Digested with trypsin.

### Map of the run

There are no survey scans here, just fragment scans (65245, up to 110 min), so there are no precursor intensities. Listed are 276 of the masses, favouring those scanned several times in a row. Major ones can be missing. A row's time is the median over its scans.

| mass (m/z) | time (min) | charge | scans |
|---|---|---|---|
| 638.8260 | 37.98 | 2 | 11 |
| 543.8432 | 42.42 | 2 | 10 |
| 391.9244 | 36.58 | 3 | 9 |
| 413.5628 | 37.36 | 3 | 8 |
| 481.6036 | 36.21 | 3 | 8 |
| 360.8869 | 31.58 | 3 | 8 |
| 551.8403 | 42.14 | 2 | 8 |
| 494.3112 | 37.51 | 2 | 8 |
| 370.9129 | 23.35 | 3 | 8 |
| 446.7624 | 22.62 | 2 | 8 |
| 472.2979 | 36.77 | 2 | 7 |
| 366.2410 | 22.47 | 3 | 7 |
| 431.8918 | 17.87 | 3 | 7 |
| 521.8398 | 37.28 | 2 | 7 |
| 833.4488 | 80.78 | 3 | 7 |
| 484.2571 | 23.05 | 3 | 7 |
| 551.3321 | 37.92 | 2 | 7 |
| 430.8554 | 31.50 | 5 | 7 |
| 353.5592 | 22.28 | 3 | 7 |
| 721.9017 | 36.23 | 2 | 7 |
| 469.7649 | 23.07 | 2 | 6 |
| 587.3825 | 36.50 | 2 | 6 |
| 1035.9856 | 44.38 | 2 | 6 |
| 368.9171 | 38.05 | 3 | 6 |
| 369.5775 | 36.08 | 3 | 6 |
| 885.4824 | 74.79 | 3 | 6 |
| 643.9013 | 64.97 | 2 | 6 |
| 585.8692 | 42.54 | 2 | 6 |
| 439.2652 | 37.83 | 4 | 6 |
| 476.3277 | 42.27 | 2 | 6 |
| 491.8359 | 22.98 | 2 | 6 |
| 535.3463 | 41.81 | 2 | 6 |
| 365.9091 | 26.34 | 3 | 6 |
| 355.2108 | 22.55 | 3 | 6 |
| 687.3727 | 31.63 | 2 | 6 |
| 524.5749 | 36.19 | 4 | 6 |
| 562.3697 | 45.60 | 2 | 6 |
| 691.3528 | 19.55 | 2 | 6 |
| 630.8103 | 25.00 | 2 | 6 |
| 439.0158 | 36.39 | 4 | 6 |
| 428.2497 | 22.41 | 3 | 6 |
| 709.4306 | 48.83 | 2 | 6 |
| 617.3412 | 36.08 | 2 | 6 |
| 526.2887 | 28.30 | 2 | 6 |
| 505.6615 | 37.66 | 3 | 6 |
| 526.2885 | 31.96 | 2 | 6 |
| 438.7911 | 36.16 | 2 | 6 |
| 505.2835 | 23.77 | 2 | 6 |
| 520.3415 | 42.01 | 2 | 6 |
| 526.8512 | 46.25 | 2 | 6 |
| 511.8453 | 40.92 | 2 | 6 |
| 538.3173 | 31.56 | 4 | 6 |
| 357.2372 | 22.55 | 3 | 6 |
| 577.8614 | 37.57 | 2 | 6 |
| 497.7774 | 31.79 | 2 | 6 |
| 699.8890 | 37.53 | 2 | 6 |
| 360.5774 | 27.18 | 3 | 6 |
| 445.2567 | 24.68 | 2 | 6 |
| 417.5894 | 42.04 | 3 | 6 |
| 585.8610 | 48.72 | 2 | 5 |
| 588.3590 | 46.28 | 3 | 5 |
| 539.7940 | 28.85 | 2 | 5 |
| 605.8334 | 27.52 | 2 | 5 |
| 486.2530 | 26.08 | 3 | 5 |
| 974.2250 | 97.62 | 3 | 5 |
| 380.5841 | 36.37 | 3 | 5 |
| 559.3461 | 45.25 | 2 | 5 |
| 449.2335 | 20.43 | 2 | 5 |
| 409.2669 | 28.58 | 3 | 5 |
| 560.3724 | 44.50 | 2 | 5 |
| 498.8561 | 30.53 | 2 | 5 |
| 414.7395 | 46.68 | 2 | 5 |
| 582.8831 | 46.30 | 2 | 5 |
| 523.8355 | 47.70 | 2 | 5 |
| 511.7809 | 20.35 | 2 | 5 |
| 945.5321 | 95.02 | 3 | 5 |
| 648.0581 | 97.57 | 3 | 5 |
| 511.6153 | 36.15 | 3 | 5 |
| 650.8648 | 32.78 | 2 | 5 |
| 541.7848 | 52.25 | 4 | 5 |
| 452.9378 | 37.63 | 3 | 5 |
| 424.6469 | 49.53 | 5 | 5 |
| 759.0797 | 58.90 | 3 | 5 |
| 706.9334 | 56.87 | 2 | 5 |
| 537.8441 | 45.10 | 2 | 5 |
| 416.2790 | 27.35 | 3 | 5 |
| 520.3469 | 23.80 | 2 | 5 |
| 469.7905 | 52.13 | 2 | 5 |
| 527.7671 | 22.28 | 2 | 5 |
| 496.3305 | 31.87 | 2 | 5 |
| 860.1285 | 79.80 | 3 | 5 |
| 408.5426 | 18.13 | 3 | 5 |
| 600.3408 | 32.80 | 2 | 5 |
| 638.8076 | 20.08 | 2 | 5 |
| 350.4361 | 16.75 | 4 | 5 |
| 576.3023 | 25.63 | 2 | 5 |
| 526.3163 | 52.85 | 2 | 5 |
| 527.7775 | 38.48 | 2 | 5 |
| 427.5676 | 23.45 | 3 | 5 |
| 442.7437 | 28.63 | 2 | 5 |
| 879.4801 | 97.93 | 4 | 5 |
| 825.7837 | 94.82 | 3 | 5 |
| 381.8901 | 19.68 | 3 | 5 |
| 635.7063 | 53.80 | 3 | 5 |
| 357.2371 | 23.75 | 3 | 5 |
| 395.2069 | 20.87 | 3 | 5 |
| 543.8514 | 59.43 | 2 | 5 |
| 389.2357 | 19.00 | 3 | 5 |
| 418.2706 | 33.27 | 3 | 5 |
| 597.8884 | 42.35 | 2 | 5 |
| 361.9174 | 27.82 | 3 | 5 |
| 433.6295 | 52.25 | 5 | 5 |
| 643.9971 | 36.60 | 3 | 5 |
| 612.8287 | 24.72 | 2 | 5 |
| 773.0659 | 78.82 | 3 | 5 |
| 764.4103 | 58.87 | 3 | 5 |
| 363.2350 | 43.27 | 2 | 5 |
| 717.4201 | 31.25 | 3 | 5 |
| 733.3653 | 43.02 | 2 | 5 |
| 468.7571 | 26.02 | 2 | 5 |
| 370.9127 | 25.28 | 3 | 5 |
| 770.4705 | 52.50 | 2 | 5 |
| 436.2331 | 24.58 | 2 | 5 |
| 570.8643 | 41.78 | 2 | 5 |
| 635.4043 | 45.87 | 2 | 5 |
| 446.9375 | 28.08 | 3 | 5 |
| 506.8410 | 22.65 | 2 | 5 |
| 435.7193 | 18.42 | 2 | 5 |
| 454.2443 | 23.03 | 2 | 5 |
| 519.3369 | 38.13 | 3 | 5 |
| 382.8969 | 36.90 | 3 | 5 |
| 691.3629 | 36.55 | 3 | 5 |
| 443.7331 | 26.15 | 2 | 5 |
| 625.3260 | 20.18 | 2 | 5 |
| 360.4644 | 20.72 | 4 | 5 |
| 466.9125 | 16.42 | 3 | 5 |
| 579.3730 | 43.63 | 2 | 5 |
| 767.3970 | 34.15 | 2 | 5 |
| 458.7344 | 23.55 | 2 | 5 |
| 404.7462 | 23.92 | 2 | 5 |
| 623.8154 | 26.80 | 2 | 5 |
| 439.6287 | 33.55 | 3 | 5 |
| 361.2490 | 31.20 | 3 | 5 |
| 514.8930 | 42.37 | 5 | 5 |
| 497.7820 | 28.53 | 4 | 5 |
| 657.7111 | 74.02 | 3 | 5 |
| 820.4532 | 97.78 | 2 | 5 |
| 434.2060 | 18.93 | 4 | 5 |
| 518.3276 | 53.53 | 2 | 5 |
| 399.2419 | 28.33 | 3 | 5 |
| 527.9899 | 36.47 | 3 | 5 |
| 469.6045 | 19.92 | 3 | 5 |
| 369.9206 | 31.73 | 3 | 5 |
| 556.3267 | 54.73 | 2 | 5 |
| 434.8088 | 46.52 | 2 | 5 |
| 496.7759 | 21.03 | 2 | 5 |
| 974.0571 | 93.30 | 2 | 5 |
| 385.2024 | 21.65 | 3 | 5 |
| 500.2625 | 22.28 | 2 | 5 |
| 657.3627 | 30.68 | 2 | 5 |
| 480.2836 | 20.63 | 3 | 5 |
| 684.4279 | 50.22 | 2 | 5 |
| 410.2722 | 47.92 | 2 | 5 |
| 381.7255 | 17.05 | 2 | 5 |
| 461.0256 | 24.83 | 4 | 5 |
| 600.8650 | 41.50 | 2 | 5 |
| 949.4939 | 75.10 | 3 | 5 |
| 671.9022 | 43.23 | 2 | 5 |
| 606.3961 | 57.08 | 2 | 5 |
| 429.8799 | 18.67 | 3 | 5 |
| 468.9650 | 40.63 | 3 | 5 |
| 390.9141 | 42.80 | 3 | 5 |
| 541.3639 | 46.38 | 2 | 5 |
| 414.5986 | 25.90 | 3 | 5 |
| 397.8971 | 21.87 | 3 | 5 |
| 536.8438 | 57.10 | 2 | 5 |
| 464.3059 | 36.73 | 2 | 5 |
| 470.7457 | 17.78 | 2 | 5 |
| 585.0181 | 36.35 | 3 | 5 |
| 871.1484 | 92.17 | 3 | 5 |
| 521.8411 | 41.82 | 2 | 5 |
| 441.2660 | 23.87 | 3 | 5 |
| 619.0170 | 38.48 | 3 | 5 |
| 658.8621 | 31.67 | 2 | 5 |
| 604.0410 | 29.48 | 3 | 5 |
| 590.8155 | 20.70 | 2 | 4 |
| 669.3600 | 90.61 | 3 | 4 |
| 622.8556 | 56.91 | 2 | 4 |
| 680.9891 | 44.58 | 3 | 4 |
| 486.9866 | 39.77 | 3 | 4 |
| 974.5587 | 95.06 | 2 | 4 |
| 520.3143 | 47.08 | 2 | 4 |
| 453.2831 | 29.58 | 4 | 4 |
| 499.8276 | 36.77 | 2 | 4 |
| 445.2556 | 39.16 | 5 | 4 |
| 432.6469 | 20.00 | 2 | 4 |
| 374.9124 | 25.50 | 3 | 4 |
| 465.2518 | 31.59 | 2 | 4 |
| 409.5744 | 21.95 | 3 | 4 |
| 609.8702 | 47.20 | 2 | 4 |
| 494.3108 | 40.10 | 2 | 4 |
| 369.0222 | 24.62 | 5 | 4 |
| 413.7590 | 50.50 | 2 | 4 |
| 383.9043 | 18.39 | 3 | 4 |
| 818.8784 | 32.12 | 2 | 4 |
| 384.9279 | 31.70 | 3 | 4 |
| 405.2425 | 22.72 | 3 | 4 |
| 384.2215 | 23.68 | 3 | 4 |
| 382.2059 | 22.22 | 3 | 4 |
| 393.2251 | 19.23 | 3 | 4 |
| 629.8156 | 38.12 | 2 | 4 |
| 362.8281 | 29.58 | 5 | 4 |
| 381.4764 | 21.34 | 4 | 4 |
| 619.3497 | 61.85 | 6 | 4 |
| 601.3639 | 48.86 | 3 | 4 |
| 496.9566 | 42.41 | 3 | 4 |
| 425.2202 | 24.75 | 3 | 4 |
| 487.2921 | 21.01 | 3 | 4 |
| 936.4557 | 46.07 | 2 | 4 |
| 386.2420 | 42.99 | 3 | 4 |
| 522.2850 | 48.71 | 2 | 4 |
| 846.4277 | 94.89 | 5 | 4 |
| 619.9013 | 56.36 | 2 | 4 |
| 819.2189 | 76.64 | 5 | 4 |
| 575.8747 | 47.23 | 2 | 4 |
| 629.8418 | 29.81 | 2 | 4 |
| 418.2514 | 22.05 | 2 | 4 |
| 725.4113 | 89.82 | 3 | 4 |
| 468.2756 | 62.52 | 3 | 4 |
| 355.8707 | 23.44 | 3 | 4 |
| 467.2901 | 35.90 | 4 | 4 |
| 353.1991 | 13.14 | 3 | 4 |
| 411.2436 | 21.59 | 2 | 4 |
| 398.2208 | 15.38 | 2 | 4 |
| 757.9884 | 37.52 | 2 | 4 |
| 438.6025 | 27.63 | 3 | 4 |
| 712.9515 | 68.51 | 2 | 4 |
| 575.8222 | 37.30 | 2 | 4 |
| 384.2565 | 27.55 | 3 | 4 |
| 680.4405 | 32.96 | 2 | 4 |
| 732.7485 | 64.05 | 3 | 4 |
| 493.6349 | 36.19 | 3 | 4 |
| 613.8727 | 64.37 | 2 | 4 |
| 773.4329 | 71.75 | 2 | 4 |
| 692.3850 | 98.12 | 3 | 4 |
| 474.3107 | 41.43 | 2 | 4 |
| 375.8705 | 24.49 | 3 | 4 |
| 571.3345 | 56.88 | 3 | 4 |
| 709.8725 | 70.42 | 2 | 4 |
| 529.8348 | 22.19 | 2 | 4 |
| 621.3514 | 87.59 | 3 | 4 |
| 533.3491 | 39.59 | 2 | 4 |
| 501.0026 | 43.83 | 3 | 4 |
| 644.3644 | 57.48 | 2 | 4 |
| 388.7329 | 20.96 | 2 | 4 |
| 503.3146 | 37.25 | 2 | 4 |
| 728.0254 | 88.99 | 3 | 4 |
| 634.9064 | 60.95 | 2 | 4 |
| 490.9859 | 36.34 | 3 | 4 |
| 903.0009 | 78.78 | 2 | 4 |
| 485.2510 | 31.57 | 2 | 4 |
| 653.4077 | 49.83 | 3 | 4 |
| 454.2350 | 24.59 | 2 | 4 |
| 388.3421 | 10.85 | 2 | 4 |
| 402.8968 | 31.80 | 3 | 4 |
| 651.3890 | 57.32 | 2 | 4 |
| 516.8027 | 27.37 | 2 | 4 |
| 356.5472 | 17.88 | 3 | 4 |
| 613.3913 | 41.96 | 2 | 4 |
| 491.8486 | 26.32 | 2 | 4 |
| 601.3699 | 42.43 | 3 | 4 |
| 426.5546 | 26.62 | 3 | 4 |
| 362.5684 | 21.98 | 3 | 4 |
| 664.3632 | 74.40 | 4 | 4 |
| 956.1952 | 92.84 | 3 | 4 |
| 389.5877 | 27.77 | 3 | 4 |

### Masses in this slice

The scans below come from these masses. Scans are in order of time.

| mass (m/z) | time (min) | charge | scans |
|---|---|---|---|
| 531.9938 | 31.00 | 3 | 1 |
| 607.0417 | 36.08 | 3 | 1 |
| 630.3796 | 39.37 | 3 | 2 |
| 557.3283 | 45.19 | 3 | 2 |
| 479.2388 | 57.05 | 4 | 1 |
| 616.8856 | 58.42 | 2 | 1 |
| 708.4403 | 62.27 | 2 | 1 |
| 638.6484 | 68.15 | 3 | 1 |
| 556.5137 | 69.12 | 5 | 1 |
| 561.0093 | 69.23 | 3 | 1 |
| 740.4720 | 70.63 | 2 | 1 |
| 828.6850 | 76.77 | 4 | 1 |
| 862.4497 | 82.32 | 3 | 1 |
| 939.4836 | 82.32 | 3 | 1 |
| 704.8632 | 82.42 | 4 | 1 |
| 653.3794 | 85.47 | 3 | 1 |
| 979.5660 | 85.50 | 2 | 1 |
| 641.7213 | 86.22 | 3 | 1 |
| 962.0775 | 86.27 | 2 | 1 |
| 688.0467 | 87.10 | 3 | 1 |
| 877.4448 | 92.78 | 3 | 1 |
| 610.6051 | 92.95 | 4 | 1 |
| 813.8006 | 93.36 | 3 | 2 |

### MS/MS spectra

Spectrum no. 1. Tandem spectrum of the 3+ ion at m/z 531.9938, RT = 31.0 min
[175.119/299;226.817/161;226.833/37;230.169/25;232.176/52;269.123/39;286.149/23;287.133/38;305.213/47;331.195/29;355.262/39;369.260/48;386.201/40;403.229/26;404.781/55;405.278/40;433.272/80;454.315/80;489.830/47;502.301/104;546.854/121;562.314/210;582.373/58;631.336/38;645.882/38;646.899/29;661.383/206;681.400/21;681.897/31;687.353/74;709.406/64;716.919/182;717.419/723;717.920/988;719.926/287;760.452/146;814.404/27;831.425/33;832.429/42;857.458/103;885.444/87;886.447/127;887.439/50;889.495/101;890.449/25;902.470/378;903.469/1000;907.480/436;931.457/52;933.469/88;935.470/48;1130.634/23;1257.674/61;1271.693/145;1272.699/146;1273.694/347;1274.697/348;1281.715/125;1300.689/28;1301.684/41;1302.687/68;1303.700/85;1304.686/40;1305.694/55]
Peptide matches:
1) (+304.21)-K(+304.21)AVANAQQR (confidence 0.90)
Assignments: 175.119 [y1] | 687.353 [y6] | 857.458 [y8] | 369.260 [b1^2] | 404.781 [b2^2] | 454.315 [b3^2] | 489.830 [b4^2] | 546.854 [b5^2] | 582.373 [b6^2] | 286.149 [y2-NH3] | 305.213 [cleaved tag]

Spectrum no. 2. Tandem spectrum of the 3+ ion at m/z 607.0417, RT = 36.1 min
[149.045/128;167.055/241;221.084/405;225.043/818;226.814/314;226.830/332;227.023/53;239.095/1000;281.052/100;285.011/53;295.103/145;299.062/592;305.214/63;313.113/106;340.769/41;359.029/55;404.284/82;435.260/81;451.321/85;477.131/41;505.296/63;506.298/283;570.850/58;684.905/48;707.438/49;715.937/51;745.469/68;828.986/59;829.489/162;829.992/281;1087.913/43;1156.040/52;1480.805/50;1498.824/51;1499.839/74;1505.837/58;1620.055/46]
Peptide matches: unknown

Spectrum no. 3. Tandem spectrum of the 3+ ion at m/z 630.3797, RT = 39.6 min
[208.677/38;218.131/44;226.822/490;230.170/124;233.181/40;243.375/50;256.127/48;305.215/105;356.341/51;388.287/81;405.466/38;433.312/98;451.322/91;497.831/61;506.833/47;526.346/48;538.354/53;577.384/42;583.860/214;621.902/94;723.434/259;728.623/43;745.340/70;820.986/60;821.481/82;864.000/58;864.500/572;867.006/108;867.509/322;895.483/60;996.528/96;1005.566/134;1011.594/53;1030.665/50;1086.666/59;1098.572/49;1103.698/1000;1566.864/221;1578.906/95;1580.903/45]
Peptide matches:
1) (+304.21)-K(+304.21)GVTGN(+0.98)GGASK(+304.21) (confidence 0.99)
Assignments: 451.322 [y1] | 538.354 [y2] | 723.434 [y5] | 895.483 [y7] | 996.528 [y8] | 497.831 [b4^2] | 526.346 [b5^2] | 583.860 [b6^2] | 433.312 [y1-H2O] | 305.215 [cleaved tag]

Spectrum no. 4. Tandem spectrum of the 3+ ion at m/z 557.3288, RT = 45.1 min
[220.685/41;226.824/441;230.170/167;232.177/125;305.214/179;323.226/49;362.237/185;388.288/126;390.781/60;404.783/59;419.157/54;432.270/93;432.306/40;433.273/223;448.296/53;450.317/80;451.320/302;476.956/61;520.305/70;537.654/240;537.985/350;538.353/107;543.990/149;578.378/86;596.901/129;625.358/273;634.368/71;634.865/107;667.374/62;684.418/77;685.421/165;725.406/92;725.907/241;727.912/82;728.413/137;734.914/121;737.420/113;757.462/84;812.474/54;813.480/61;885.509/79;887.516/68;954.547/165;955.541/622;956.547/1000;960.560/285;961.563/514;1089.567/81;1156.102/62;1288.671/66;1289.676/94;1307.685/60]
Peptide matches: no reliable match

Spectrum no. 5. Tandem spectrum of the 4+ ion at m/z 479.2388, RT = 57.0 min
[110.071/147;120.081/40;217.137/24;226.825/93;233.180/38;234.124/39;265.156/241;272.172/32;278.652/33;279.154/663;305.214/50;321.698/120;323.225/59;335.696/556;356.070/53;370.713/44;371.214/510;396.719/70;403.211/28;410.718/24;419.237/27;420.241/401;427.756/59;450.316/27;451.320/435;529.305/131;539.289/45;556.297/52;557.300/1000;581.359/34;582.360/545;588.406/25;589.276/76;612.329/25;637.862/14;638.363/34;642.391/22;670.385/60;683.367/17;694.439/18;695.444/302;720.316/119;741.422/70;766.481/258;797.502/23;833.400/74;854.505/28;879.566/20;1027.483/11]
Peptide matches:
1) (+304.21)-NFASYGHLMGEMPR (confidence 0.90)
Assignments: 272.172 [y2] | 403.211 [y3] | 589.276 [y5] | 720.316 [y6] | 833.400 [y7] | 1027.483 [y9] | 110.071 [H immonium] | 120.081 [F immonium] | 305.214 [cleaved tag]
Likely also present: (+304.21)-DHLALMK(+304.21) [z=3] - 451.320 [y1] | 557.300 [b2] | 582.360 [y2] | 670.385 [b3] | 695.444 [y3] | 741.422 [b4] | 766.481 [y4] | 854.505 [b5] | 879.566 [y5]

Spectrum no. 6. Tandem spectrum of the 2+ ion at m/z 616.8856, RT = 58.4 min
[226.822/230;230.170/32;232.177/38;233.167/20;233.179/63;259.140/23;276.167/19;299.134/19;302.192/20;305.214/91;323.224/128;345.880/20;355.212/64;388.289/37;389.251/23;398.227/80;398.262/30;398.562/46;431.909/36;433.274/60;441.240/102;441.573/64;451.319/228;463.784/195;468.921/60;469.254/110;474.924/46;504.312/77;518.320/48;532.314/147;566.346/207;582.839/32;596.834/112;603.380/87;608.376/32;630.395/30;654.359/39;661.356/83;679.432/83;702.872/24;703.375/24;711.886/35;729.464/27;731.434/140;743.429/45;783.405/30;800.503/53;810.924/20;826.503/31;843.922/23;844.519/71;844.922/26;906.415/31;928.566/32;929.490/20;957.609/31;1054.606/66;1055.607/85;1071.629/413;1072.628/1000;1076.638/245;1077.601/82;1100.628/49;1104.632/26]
Peptide matches:
1) (+304.21)-QAVQLLTR (confidence 0.90)
Assignments: 276.167 [y2] | 389.251 [y3] | 630.395 [y5] | 729.464 [y6] | 800.503 [y7] | 433.274 [b1] | 504.312 [b2] | 603.380 [b3] | 731.434 [b4] | 844.519 [b5] | 957.609 [b6] | 259.140 [y2-NH3] | 608.376 [parent-NH3^2] | 305.214 [cleaved tag]

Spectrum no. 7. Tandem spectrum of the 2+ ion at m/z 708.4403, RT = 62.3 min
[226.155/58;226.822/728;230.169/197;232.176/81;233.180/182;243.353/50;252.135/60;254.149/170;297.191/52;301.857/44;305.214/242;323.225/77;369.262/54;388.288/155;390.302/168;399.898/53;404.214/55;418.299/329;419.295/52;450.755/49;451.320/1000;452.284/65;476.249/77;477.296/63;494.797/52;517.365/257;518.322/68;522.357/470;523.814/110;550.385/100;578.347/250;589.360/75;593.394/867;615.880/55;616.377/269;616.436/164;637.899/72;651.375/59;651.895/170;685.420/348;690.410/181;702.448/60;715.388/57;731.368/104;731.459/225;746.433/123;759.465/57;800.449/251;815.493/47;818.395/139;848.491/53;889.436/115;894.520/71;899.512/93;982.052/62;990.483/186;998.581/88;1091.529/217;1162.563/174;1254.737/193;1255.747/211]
Peptide matches:
1) (+304.21)-IVVN(+0.98)YAK(+304.21) (confidence 0.99)
Assignments: 451.320 [y1] | 522.357 [y2] | 685.420 [y3] | 800.449 [y4] | 899.512 [y5] | 998.581 [y6] | 418.299 [b1] | 517.365 [b2] | 616.436 [b3] | 731.459 [b4] | 894.520 [b5] | 390.302 [a1] | 305.214 [cleaved tag]

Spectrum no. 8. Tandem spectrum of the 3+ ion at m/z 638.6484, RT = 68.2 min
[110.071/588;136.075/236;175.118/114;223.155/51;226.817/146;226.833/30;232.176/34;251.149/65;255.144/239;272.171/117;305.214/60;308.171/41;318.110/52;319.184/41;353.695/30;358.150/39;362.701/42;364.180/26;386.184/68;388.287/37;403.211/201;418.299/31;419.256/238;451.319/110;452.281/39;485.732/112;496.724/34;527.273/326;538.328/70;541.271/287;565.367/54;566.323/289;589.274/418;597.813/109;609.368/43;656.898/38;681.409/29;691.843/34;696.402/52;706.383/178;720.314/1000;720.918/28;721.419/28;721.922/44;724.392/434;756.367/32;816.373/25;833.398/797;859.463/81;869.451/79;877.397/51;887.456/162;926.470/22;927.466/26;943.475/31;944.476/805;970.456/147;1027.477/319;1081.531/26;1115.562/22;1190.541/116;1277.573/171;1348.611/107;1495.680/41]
Same neutral mass as scan 5, at another charge, but 11 min later. The peaks in common include scan 5's y2, y3, y5, y6, y7 and y9.
Peptide matches:
1) (+304.21)-NFASYGHLMGEMPR (confidence 0.99)
Assignments: 175.118 [y1] | 272.171 [y2] | 403.211 [y3] | 589.274 [y5] | 720.314 [y6] | 833.398 [y7] | 970.456 [y8] | 485.732 [y8^2] | 1027.477 [y9] | 1190.541 [y10] | 1277.573 [y11] | 1348.611 [y12] | 1495.680 [y13] | 419.256 [b1] | 566.323 [b2] | 724.392 [b4] | 887.456 [b5] | 944.476 [b6] | 1081.531 [b7] | 541.271 [b7^2] | 597.813 [b8^2] | 691.843 [b10^2] | 756.367 [b11^2] | 255.144 [y2-NH3] | 386.184 [y3-NH3] | 816.373 [y7-NH3] | 706.383 [b4-H2O] | 869.451 [b5-H2O] | 926.470 [b6-H2O] | 538.328 [a2] | 609.368 [a3] | 696.402 [a4] | 859.463 [a5] | 223.155 [int HL-CO] | 251.149 [int HL] | 308.171 [int GHL] | 318.110 [int MGE] | 358.150 [int YGH] | 110.071 [H immonium] | 136.075 [Y immonium] | 305.214 [cleaved tag] | 927.466 [b6-H2O 13C]

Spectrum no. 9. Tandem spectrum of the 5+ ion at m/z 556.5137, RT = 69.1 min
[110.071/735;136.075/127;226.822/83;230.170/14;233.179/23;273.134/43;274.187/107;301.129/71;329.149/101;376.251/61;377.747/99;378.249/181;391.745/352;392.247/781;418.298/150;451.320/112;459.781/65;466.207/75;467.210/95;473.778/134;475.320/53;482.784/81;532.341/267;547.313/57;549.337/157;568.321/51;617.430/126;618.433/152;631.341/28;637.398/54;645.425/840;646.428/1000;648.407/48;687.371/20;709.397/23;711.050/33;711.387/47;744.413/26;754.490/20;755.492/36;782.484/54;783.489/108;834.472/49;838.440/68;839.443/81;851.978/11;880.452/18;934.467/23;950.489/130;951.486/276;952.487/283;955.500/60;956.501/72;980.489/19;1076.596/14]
Peptide matches:
1) (+304.21)-LMVADLEHTEEK(+304.21)HWK(+304.21) (confidence 0.99)
Assignments: 451.320 [y1] | 637.398 [y2] | 851.978 [y8^2] | 568.321 [y8^3] | 687.371 [y11^3] | 711.050 [y12^3] | 418.298 [b1] | 549.337 [b2] | 648.407 [b3] | 834.472 [b5] | 1076.596 [b7] | 110.071 [H immonium] | 711.387 [y12^3 13C]

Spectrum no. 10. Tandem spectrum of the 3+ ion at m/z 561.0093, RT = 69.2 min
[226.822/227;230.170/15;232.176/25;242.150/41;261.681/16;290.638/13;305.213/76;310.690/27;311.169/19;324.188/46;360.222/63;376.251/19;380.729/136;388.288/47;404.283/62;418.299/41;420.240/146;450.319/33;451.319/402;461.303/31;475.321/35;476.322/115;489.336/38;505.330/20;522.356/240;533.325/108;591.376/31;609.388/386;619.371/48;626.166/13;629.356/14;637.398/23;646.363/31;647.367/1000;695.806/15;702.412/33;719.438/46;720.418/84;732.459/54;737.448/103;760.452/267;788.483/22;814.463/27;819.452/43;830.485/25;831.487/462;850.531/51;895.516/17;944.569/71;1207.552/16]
Peptide matches:
1) (+304.21)-DLNLALQSAK(+304.21) (confidence 0.99)
Assignments: 451.319 [y1] | 522.356 [y2] | 261.681 [y2^2] | 609.388 [y3] | 737.448 [y4] | 850.531 [y5] | 420.240 [b1] | 533.325 [b2] | 647.367 [b3] | 760.452 [b4] | 831.487 [b5] | 944.569 [b6] | 591.376 [y3-H2O] | 719.438 [y4-H2O] | 720.418 [y4-NH3] | 360.222 [y4-H2O^2] | 629.356 [b3-H2O] | 814.463 [b5-NH3] | 505.330 [a2] | 619.371 [a3] | 732.459 [a4] | 242.150 [int LQ] | 305.213 [cleaved tag]

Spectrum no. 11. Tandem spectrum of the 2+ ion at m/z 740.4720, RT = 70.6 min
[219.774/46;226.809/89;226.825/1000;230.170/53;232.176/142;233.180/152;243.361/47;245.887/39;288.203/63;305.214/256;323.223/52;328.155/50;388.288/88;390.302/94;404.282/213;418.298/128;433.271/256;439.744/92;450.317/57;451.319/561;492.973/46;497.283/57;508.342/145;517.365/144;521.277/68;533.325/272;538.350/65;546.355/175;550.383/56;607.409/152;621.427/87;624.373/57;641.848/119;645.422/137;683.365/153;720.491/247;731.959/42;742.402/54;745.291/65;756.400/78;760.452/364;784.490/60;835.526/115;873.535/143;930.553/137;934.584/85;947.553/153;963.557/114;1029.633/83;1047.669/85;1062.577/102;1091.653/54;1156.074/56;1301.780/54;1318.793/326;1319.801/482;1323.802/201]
Peptide matches:
1) (+304.21)-QLVDLGVK(+304.21) (confidence 0.99)
Assignments: 451.319 [y1] | 550.383 [y2] | 607.409 [y3] | 720.491 [y4] | 835.526 [y5] | 934.584 [y6] | 1047.669 [y7] | 433.271 [b1] | 546.355 [b2] | 645.422 [b3] | 760.452 [b4] | 873.535 [b5] | 930.553 [b6] | 1029.633 [b7] | 731.959 [parent-NH3^2] | 305.214 [cleaved tag]

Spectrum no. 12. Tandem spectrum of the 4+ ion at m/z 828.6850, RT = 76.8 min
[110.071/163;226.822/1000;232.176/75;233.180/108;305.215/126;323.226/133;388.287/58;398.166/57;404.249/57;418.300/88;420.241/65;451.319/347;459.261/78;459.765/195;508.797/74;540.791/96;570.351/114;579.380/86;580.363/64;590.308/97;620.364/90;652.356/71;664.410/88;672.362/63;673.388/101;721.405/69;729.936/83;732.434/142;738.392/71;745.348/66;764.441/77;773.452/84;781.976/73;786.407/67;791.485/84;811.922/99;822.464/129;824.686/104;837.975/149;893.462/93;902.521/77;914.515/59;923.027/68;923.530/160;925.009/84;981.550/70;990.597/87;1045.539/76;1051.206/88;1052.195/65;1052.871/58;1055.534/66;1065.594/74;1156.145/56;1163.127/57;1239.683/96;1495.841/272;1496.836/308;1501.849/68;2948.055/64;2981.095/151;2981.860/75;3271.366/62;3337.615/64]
Peptide matches:
1) (+304.21)-AVEQVAYHTGN(+0.98)FLLIGNGYHNEQK(+304.21) (confidence 0.65)
2) (+304.21)-AVEQVAYHTGNFLLIGN(+0.98)GYHNEQK(+304.21) (confidence 0.30)
Too few site-determining ions to place the modification firmly.
Assignments (top candidate): 451.319 [y1] | 579.380 [y2] | 822.464 [y4] | 590.308 [y7^2] | 1055.534 [y16^2] | 732.434 [b4] | 902.521 [b6] | 1065.594 [b7] | 652.356 [b9^2] | 811.922 [b12^2] | 925.009 [b14^2] | 981.550 [b15^2] | 672.362 [b10-NH3^2] | 110.071 [H immonium] | 305.215 [cleaved tag]

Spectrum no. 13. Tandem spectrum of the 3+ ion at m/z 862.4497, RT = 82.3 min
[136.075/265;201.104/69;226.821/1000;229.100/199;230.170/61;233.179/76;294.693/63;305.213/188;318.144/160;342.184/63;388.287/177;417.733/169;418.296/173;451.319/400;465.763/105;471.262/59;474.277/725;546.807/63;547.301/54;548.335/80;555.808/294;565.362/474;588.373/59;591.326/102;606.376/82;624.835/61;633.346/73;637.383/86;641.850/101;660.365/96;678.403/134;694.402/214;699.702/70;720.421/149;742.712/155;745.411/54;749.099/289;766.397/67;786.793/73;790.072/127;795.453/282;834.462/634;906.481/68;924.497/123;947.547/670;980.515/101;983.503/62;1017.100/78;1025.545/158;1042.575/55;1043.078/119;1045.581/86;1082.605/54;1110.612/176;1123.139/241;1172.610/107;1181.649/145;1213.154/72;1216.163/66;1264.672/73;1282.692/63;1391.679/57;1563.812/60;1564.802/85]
Peptide matches:
1) (+304.21)-ISTGGNLYATMFTETENK(+304.21) (confidence 0.99)
Assignments: 451.319 [y1] | 565.362 [y2] | 694.402 [y3] | 795.453 [y4] | 924.497 [y5] | 1025.545 [y6] | 1172.610 [y7] | 418.296 [b1] | 606.376 [b3] | 720.421 [b5] | 834.462 [b6] | 947.547 [b7] | 1110.612 [b8] | 1181.649 [b9] | 1282.692 [b10] | 548.335 [y2-NH3] | 906.481 [y5-H2O] | 588.373 [b3-H2O] | 1264.672 [b10-H2O] | 136.075 [Y immonium] | 305.213 [cleaved tag]

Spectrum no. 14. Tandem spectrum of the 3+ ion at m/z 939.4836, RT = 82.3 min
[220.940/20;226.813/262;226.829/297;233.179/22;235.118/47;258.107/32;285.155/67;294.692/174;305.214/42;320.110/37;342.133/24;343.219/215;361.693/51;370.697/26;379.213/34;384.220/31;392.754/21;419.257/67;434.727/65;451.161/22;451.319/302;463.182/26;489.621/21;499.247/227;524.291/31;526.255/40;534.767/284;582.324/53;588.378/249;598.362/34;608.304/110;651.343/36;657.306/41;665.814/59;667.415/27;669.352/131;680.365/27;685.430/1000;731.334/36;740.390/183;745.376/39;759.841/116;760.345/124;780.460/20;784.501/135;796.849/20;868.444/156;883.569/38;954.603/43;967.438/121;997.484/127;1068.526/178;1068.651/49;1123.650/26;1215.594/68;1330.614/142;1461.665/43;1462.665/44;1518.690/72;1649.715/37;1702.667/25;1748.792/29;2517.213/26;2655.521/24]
Peptide matches:
1) (+304.21)-NYSAQEAFDMGMVNAVVPHK(+304.21) (confidence 0.99)
Assignments: 451.319 [y1] | 588.378 [y2] | 294.692 [y2^2] | 685.430 [y3] | 343.219 [y3^2] | 784.501 [y4] | 392.754 [y4^2] | 883.569 [y5] | 954.603 [y6] | 1068.651 [y7] | 419.257 [b1] | 582.324 [b2] | 669.352 [b3] | 740.390 [b4] | 868.444 [b5] | 997.484 [b6] | 1068.526 [b7] | 1215.594 [b8] | 1330.614 [b9] | 1461.665 [b10] | 1518.690 [b11] | 1649.715 [b12] | 1748.792 [b13] | 651.343 [b3-H2O] | 235.118 [int PH] | 258.107 [int QE] | 285.155 [int VNA] | 320.110 [int MGM] | 451.161 [int FDMG] | 463.182 [int EAFD] | 305.214 [cleaved tag] | 1462.665 [b10 13C]

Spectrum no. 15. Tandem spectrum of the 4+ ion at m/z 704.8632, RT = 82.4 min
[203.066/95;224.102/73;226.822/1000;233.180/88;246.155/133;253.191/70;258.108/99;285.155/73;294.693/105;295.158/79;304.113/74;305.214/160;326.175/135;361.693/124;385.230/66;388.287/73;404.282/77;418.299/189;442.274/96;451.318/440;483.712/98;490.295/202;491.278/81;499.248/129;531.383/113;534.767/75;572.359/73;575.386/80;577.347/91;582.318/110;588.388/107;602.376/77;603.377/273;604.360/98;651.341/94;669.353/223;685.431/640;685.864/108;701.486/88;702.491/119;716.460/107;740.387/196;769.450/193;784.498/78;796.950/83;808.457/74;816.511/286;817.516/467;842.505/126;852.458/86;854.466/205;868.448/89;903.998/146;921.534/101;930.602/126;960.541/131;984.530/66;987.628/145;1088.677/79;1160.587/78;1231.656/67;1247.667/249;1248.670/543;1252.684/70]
Same neutral mass as scan 14, in a different charge state and at about the same time. Shared peaks include that scan's b2, b3, b4, b5, y1, y2^2, y3 and y4.
Peptide matches:
1) (+304.21)-NYSAQEAFDMGMVNAVVPHK(+304.21) (confidence 0.90)
Assignments: 451.318 [y1] | 294.693 [y2^2] | 685.431 [y3] | 784.498 [y4] | 582.318 [b2] | 669.353 [b3] | 740.387 [b4] | 868.448 [b5] | 651.341 [b3-H2O] | 285.155 [int VNA] | 305.214 [cleaved tag]

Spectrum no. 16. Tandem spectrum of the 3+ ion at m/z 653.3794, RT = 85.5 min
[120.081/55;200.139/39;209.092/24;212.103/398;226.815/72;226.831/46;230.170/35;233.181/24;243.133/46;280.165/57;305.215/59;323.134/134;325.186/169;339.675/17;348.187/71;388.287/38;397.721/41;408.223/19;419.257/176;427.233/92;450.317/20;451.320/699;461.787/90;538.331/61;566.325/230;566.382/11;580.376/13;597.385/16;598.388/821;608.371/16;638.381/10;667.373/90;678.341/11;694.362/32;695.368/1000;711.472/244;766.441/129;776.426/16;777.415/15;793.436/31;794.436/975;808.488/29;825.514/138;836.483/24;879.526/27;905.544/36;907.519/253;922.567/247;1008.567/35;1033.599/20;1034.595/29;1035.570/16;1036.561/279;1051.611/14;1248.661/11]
Peptide matches:
1) (+304.21)-NFEVIEPNLFK(+304.21) (confidence 0.99)
Assignments: 451.320 [y1] | 598.388 [y2] | 711.472 [y3] | 825.514 [y4] | 922.567 [y5] | 461.787 [y5^2] | 1051.611 [y6] | 419.257 [b1] | 566.325 [b2] | 695.368 [b3] | 794.436 [b4] | 907.519 [b5] | 1036.561 [b6] | 580.376 [y2-H2O] | 808.488 [y4-NH3] | 905.544 [y5-NH3] | 1033.599 [y6-H2O] | 678.341 [b3-NH3] | 776.426 [b4-H2O] | 777.415 [b4-NH3] | 538.331 [a2] | 667.373 [a3] | 766.441 [a4] | 879.526 [a5] | 1008.567 [a6] | 212.103 [int PN] | 243.133 [int IE] | 325.186 [int PNL] | 120.081 [F immonium] | 305.215 [cleaved tag]

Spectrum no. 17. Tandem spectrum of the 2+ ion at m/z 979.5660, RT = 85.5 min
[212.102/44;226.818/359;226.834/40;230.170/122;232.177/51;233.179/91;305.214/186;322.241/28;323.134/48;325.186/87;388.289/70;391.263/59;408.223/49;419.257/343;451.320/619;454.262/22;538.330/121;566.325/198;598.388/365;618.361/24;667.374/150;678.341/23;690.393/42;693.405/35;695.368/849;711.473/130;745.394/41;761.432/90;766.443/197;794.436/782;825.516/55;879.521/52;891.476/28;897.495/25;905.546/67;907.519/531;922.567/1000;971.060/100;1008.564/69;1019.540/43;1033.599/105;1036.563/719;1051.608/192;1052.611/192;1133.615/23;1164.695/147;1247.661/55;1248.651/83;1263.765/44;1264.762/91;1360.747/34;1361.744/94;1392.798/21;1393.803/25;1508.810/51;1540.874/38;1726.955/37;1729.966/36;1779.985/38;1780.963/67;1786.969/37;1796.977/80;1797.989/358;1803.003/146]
The same neutral mass as scan 16, at another charge and at about the same time. The peaks in common include scan 16's b5, b6, y1, y2, y3, y4, y5 and y6.
Peptide matches:
1) (+304.21)-NFEVIEPNLFK(+304.21) (confidence 0.99)
Assignments: 451.320 [y1] | 598.388 [y2] | 711.473 [y3] | 825.516 [y4] | 922.567 [y5] | 1051.608 [y6] | 1164.695 [y7] | 1263.765 [y8] | 1392.798 [y9] | 419.257 [b1] | 566.325 [b2] | 695.368 [b3] | 794.436 [b4] | 907.519 [b5] | 1036.563 [b6] | 1133.615 [b7] | 1247.661 [b8] | 1360.747 [b9] | 905.546 [y5-NH3] | 1033.599 [y6-H2O] | 761.432 [y10-H2O^2] | 678.341 [b3-NH3] | 1019.540 [b6-NH3] | 391.263 [a1] | 538.330 [a2] | 667.374 [a3] | 766.443 [a4] | 879.521 [a5] | 1008.564 [a6] | 971.060 [parent-NH3^2] | 212.102 [int PN] | 325.186 [int PNL] | 305.214 [cleaved tag] | 1052.611 [y6 13C] | 1393.803 [y9 13C]

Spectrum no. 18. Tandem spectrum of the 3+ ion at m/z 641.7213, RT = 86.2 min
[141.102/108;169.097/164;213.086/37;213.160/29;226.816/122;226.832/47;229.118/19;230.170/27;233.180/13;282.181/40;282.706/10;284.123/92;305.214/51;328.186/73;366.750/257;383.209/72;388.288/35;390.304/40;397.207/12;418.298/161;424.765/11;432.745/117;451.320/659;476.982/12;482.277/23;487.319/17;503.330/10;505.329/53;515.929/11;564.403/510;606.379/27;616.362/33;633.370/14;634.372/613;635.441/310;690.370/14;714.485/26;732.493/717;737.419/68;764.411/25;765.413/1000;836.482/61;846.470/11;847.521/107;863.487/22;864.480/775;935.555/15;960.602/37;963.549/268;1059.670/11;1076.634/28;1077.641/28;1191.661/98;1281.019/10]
Peptide matches:
1) (+304.21)-ISEMVVLDPALK(+304.21) (confidence 0.99)
Assignments: 451.320 [y1] | 564.403 [y2] | 282.706 [y2^2] | 635.441 [y3] | 732.493 [y4] | 366.750 [y4^2] | 847.521 [y5] | 960.602 [y6] | 1059.670 [y7] | 418.298 [b1] | 505.329 [b2] | 634.372 [b3] | 765.413 [b4] | 864.480 [b5] | 963.549 [b6] | 1076.634 [b7] | 1191.661 [b8] | 714.485 [y4-H2O] | 487.319 [b2-H2O] | 616.362 [b3-H2O] | 846.470 [b5-H2O] | 390.304 [a1] | 606.379 [a3] | 737.419 [a4] | 836.482 [a5] | 935.555 [a6] | 141.102 [int PA-CO] | 169.097 [int PA] | 213.086 [int DP] | 213.160 [int VL] | 229.118 [int LD] | 282.181 [int PAL] | 284.123 [int DPA] | 328.186 [int VLD] | 397.207 [int LDPA] | 305.214 [cleaved tag] | 1077.641 [b7 13C]

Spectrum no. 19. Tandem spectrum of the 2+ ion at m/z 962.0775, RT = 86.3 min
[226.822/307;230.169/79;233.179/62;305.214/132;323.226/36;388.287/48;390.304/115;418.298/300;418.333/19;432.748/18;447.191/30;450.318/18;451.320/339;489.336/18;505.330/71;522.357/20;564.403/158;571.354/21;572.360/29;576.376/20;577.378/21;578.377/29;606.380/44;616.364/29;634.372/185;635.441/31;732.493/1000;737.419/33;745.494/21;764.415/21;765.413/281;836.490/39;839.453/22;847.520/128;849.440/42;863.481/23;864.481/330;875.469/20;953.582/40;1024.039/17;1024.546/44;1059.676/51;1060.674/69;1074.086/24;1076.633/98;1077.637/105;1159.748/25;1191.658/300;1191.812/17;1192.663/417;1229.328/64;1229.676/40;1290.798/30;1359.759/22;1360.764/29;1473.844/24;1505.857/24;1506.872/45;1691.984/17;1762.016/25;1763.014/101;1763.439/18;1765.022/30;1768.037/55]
Same neutral mass as scan 18, at another charge and at about the same time. Recurring here: scan 18's b7, b8, y1, y2, y3, y4, y5 and y7.
Peptide matches:
1) (+304.21)-ISEMVVLDPALK(+304.21) (confidence 0.99)
Assignments: 451.320 [y1] | 564.403 [y2] | 635.441 [y3] | 732.493 [y4] | 847.520 [y5] | 1059.676 [y7] | 1505.857 [y11] | 418.298 [b1] | 505.330 [b2] | 634.372 [b3] | 765.413 [b4] | 864.481 [b5] | 1076.633 [b7] | 1191.658 [b8] | 1359.759 [b10] | 616.364 [b3-H2O] | 390.304 [a1] | 606.380 [a3] | 737.419 [a4] | 836.490 [a5] | 447.191 [int SEMV] | 305.214 [cleaved tag] | 1077.637 [b7 13C] | 1192.663 [b8 13C] | 1360.764 [b10 13C]

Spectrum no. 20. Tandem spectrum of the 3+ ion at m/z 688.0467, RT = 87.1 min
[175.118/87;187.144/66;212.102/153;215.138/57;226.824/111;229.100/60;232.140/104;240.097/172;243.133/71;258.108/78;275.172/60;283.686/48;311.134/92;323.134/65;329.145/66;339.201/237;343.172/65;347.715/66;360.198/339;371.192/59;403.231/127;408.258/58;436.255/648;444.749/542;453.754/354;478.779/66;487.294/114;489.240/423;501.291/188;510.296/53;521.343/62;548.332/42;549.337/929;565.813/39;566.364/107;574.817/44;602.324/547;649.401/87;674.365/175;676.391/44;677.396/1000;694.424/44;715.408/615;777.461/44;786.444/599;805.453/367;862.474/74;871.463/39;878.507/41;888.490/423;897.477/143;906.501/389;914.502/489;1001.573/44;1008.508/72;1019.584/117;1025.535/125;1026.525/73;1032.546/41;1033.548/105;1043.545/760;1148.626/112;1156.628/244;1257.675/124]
Peptide matches:
1) (+304.21)-MLQQTIEQALLEQGR (confidence 0.99)
Assignments: 175.118 [y1] | 232.140 [y2] | 360.198 [y3] | 489.240 [y4] | 602.324 [y5] | 715.408 [y6] | 786.444 [y7] | 914.502 [y8] | 1043.545 [y9] | 1156.628 [y10] | 1257.675 [y11] | 436.255 [b1] | 549.337 [b2] | 677.396 [b3] | 805.453 [b4] | 906.501 [b5] | 1019.584 [b6] | 1148.626 [b7] | 343.172 [y3-NH3] | 897.477 [y8-NH3] | 1025.535 [y9-H2O] | 1026.525 [y9-NH3] | 888.490 [b5-H2O] | 1001.573 [b6-H2O] | 408.258 [a1] | 521.343 [a2] | 649.401 [a3] | 777.461 [a4] | 878.507 [a5] | 187.144 [int TI-CO] | 215.138 [int TI] | 240.097 [int EQ-H2O] | 243.133 [int IE] | 258.108 [int EQ] | 311.134 [int EQA-H2O] | 329.145 [int EQA] | 371.192 [int IEQ]

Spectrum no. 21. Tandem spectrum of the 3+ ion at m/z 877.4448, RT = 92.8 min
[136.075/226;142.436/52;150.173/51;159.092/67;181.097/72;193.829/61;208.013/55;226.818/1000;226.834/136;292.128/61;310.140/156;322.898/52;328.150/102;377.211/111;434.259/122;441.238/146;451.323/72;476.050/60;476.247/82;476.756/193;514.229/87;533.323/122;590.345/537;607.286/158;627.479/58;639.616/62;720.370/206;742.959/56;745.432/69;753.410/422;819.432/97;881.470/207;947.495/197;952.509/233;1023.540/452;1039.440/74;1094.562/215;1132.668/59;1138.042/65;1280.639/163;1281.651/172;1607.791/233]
Peptide matches:
1) (+304.21)-EVGYQAAPTEWFQVLMTAER (confidence 0.99)
Assignments: 476.247 [y4] | 607.286 [y5] | 720.370 [y6] | 819.432 [y7] | 947.495 [y8] | 1094.562 [y9] | 1280.639 [y10] | 1607.791 [y13] | 434.259 [b1] | 533.323 [b2] | 590.345 [b3] | 753.410 [b4] | 881.470 [b5] | 952.509 [b6] | 1023.540 [b7] | 292.128 [int YQ] | 310.140 [int PTE-H2O] | 328.150 [int PTE] | 514.229 [int PTEW] | 136.075 [Y immonium] | 159.092 [W immonium] | 1281.651 [y10 13C]

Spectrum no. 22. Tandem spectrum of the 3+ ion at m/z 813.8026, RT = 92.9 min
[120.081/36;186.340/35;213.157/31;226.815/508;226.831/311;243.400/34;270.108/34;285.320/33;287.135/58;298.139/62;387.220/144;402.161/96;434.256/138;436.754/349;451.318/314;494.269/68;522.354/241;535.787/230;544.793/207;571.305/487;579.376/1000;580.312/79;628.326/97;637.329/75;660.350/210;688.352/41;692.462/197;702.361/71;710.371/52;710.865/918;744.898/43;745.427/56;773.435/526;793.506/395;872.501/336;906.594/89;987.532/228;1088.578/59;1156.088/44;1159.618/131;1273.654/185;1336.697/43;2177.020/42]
Peptide matches:
1) (+304.21)-EPEIVDTANFLITLGAK(+304.21) (confidence 0.99)
Assignments: 451.318 [y1] | 522.354 [y2] | 579.376 [y3] | 692.462 [y4] | 793.506 [y5] | 906.594 [y6] | 434.256 [b1] | 660.350 [b3] | 773.435 [b4] | 872.501 [b5] | 987.532 [b6] | 1088.578 [b7] | 1159.618 [b8] | 1273.654 [b9] | 213.157 [int IV] | 287.135 [int TAN] | 402.161 [int DTAN] | 120.081 [F immonium]

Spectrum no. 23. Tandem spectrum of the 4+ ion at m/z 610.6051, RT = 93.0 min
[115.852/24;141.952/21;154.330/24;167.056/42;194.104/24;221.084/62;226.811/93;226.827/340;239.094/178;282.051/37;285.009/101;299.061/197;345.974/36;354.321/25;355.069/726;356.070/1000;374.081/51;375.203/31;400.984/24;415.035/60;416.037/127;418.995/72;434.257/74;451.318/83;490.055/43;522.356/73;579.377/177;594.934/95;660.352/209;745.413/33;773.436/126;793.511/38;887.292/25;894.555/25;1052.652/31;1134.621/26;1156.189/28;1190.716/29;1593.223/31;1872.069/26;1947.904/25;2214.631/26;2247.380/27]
The same neutral mass as scan 22, at another charge and at about the same time. Recurring here: scan 22's b1, b3, b4, y1, y2, y3 and y5.
Peptide matches:
1) (+304.21)-EPEIVDTANFLITLGAK(+304.21) (confidence 0.90)
Assignments: 451.318 [y1] | 522.356 [y2] | 579.377 [y3] | 793.511 [y5] | 434.257 [b1] | 660.352 [b3] | 773.436 [b4]

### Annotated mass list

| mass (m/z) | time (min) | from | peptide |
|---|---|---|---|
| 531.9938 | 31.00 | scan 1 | (+304.21)-K(+304.21)AVANAQQR |
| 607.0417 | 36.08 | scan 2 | unknown |
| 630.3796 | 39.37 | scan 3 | (+304.21)-K(+304.21)GVTGN(+0.98)GGASK(+304.21) |
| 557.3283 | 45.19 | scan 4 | unknown |
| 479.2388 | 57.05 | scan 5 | (+304.21)-NFASYGHLMGEMPR |
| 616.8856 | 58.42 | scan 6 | (+304.21)-QAVQLLTR |
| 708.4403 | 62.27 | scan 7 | (+304.21)-IVVN(+0.98)YAK(+304.21) |
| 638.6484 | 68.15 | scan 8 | (+304.21)-NFASYGHLMGEMPR |
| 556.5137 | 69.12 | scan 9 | (+304.21)-LMVADLEHTEEK(+304.21)HWK(+304.21) |
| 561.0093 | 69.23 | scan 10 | (+304.21)-DLNLALQSAK(+304.21) |
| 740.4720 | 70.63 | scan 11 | (+304.21)-QLVDLGVK(+304.21) |
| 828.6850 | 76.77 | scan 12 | (+304.21)-AVEQVAYHTGN(+0.98)FLLIGNGYHNEQK(+304.21) (site uncertain) |
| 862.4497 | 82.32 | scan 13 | (+304.21)-ISTGGNLYATMFTETENK(+304.21) |
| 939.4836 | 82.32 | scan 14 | (+304.21)-NYSAQEAFDMGMVNAVVPHK(+304.21) |
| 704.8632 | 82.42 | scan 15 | (+304.21)-NYSAQEAFDMGMVNAVVPHK(+304.21) |
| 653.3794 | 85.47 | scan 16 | (+304.21)-NFEVIEPNLFK(+304.21) |
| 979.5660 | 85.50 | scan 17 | (+304.21)-NFEVIEPNLFK(+304.21) |
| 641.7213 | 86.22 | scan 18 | (+304.21)-ISEMVVLDPALK(+304.21) |
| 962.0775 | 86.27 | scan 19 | (+304.21)-ISEMVVLDPALK(+304.21) |
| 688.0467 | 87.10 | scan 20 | (+304.21)-MLQQTIEQALLEQGR |
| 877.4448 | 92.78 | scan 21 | (+304.21)-EVGYQAAPTEWFQVLMTAER |
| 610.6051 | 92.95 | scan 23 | (+304.21)-EPEIVDTANFLITLGAK(+304.21) |
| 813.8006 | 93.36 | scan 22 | (+304.21)-EPEIVDTANFLITLGAK(+304.21) |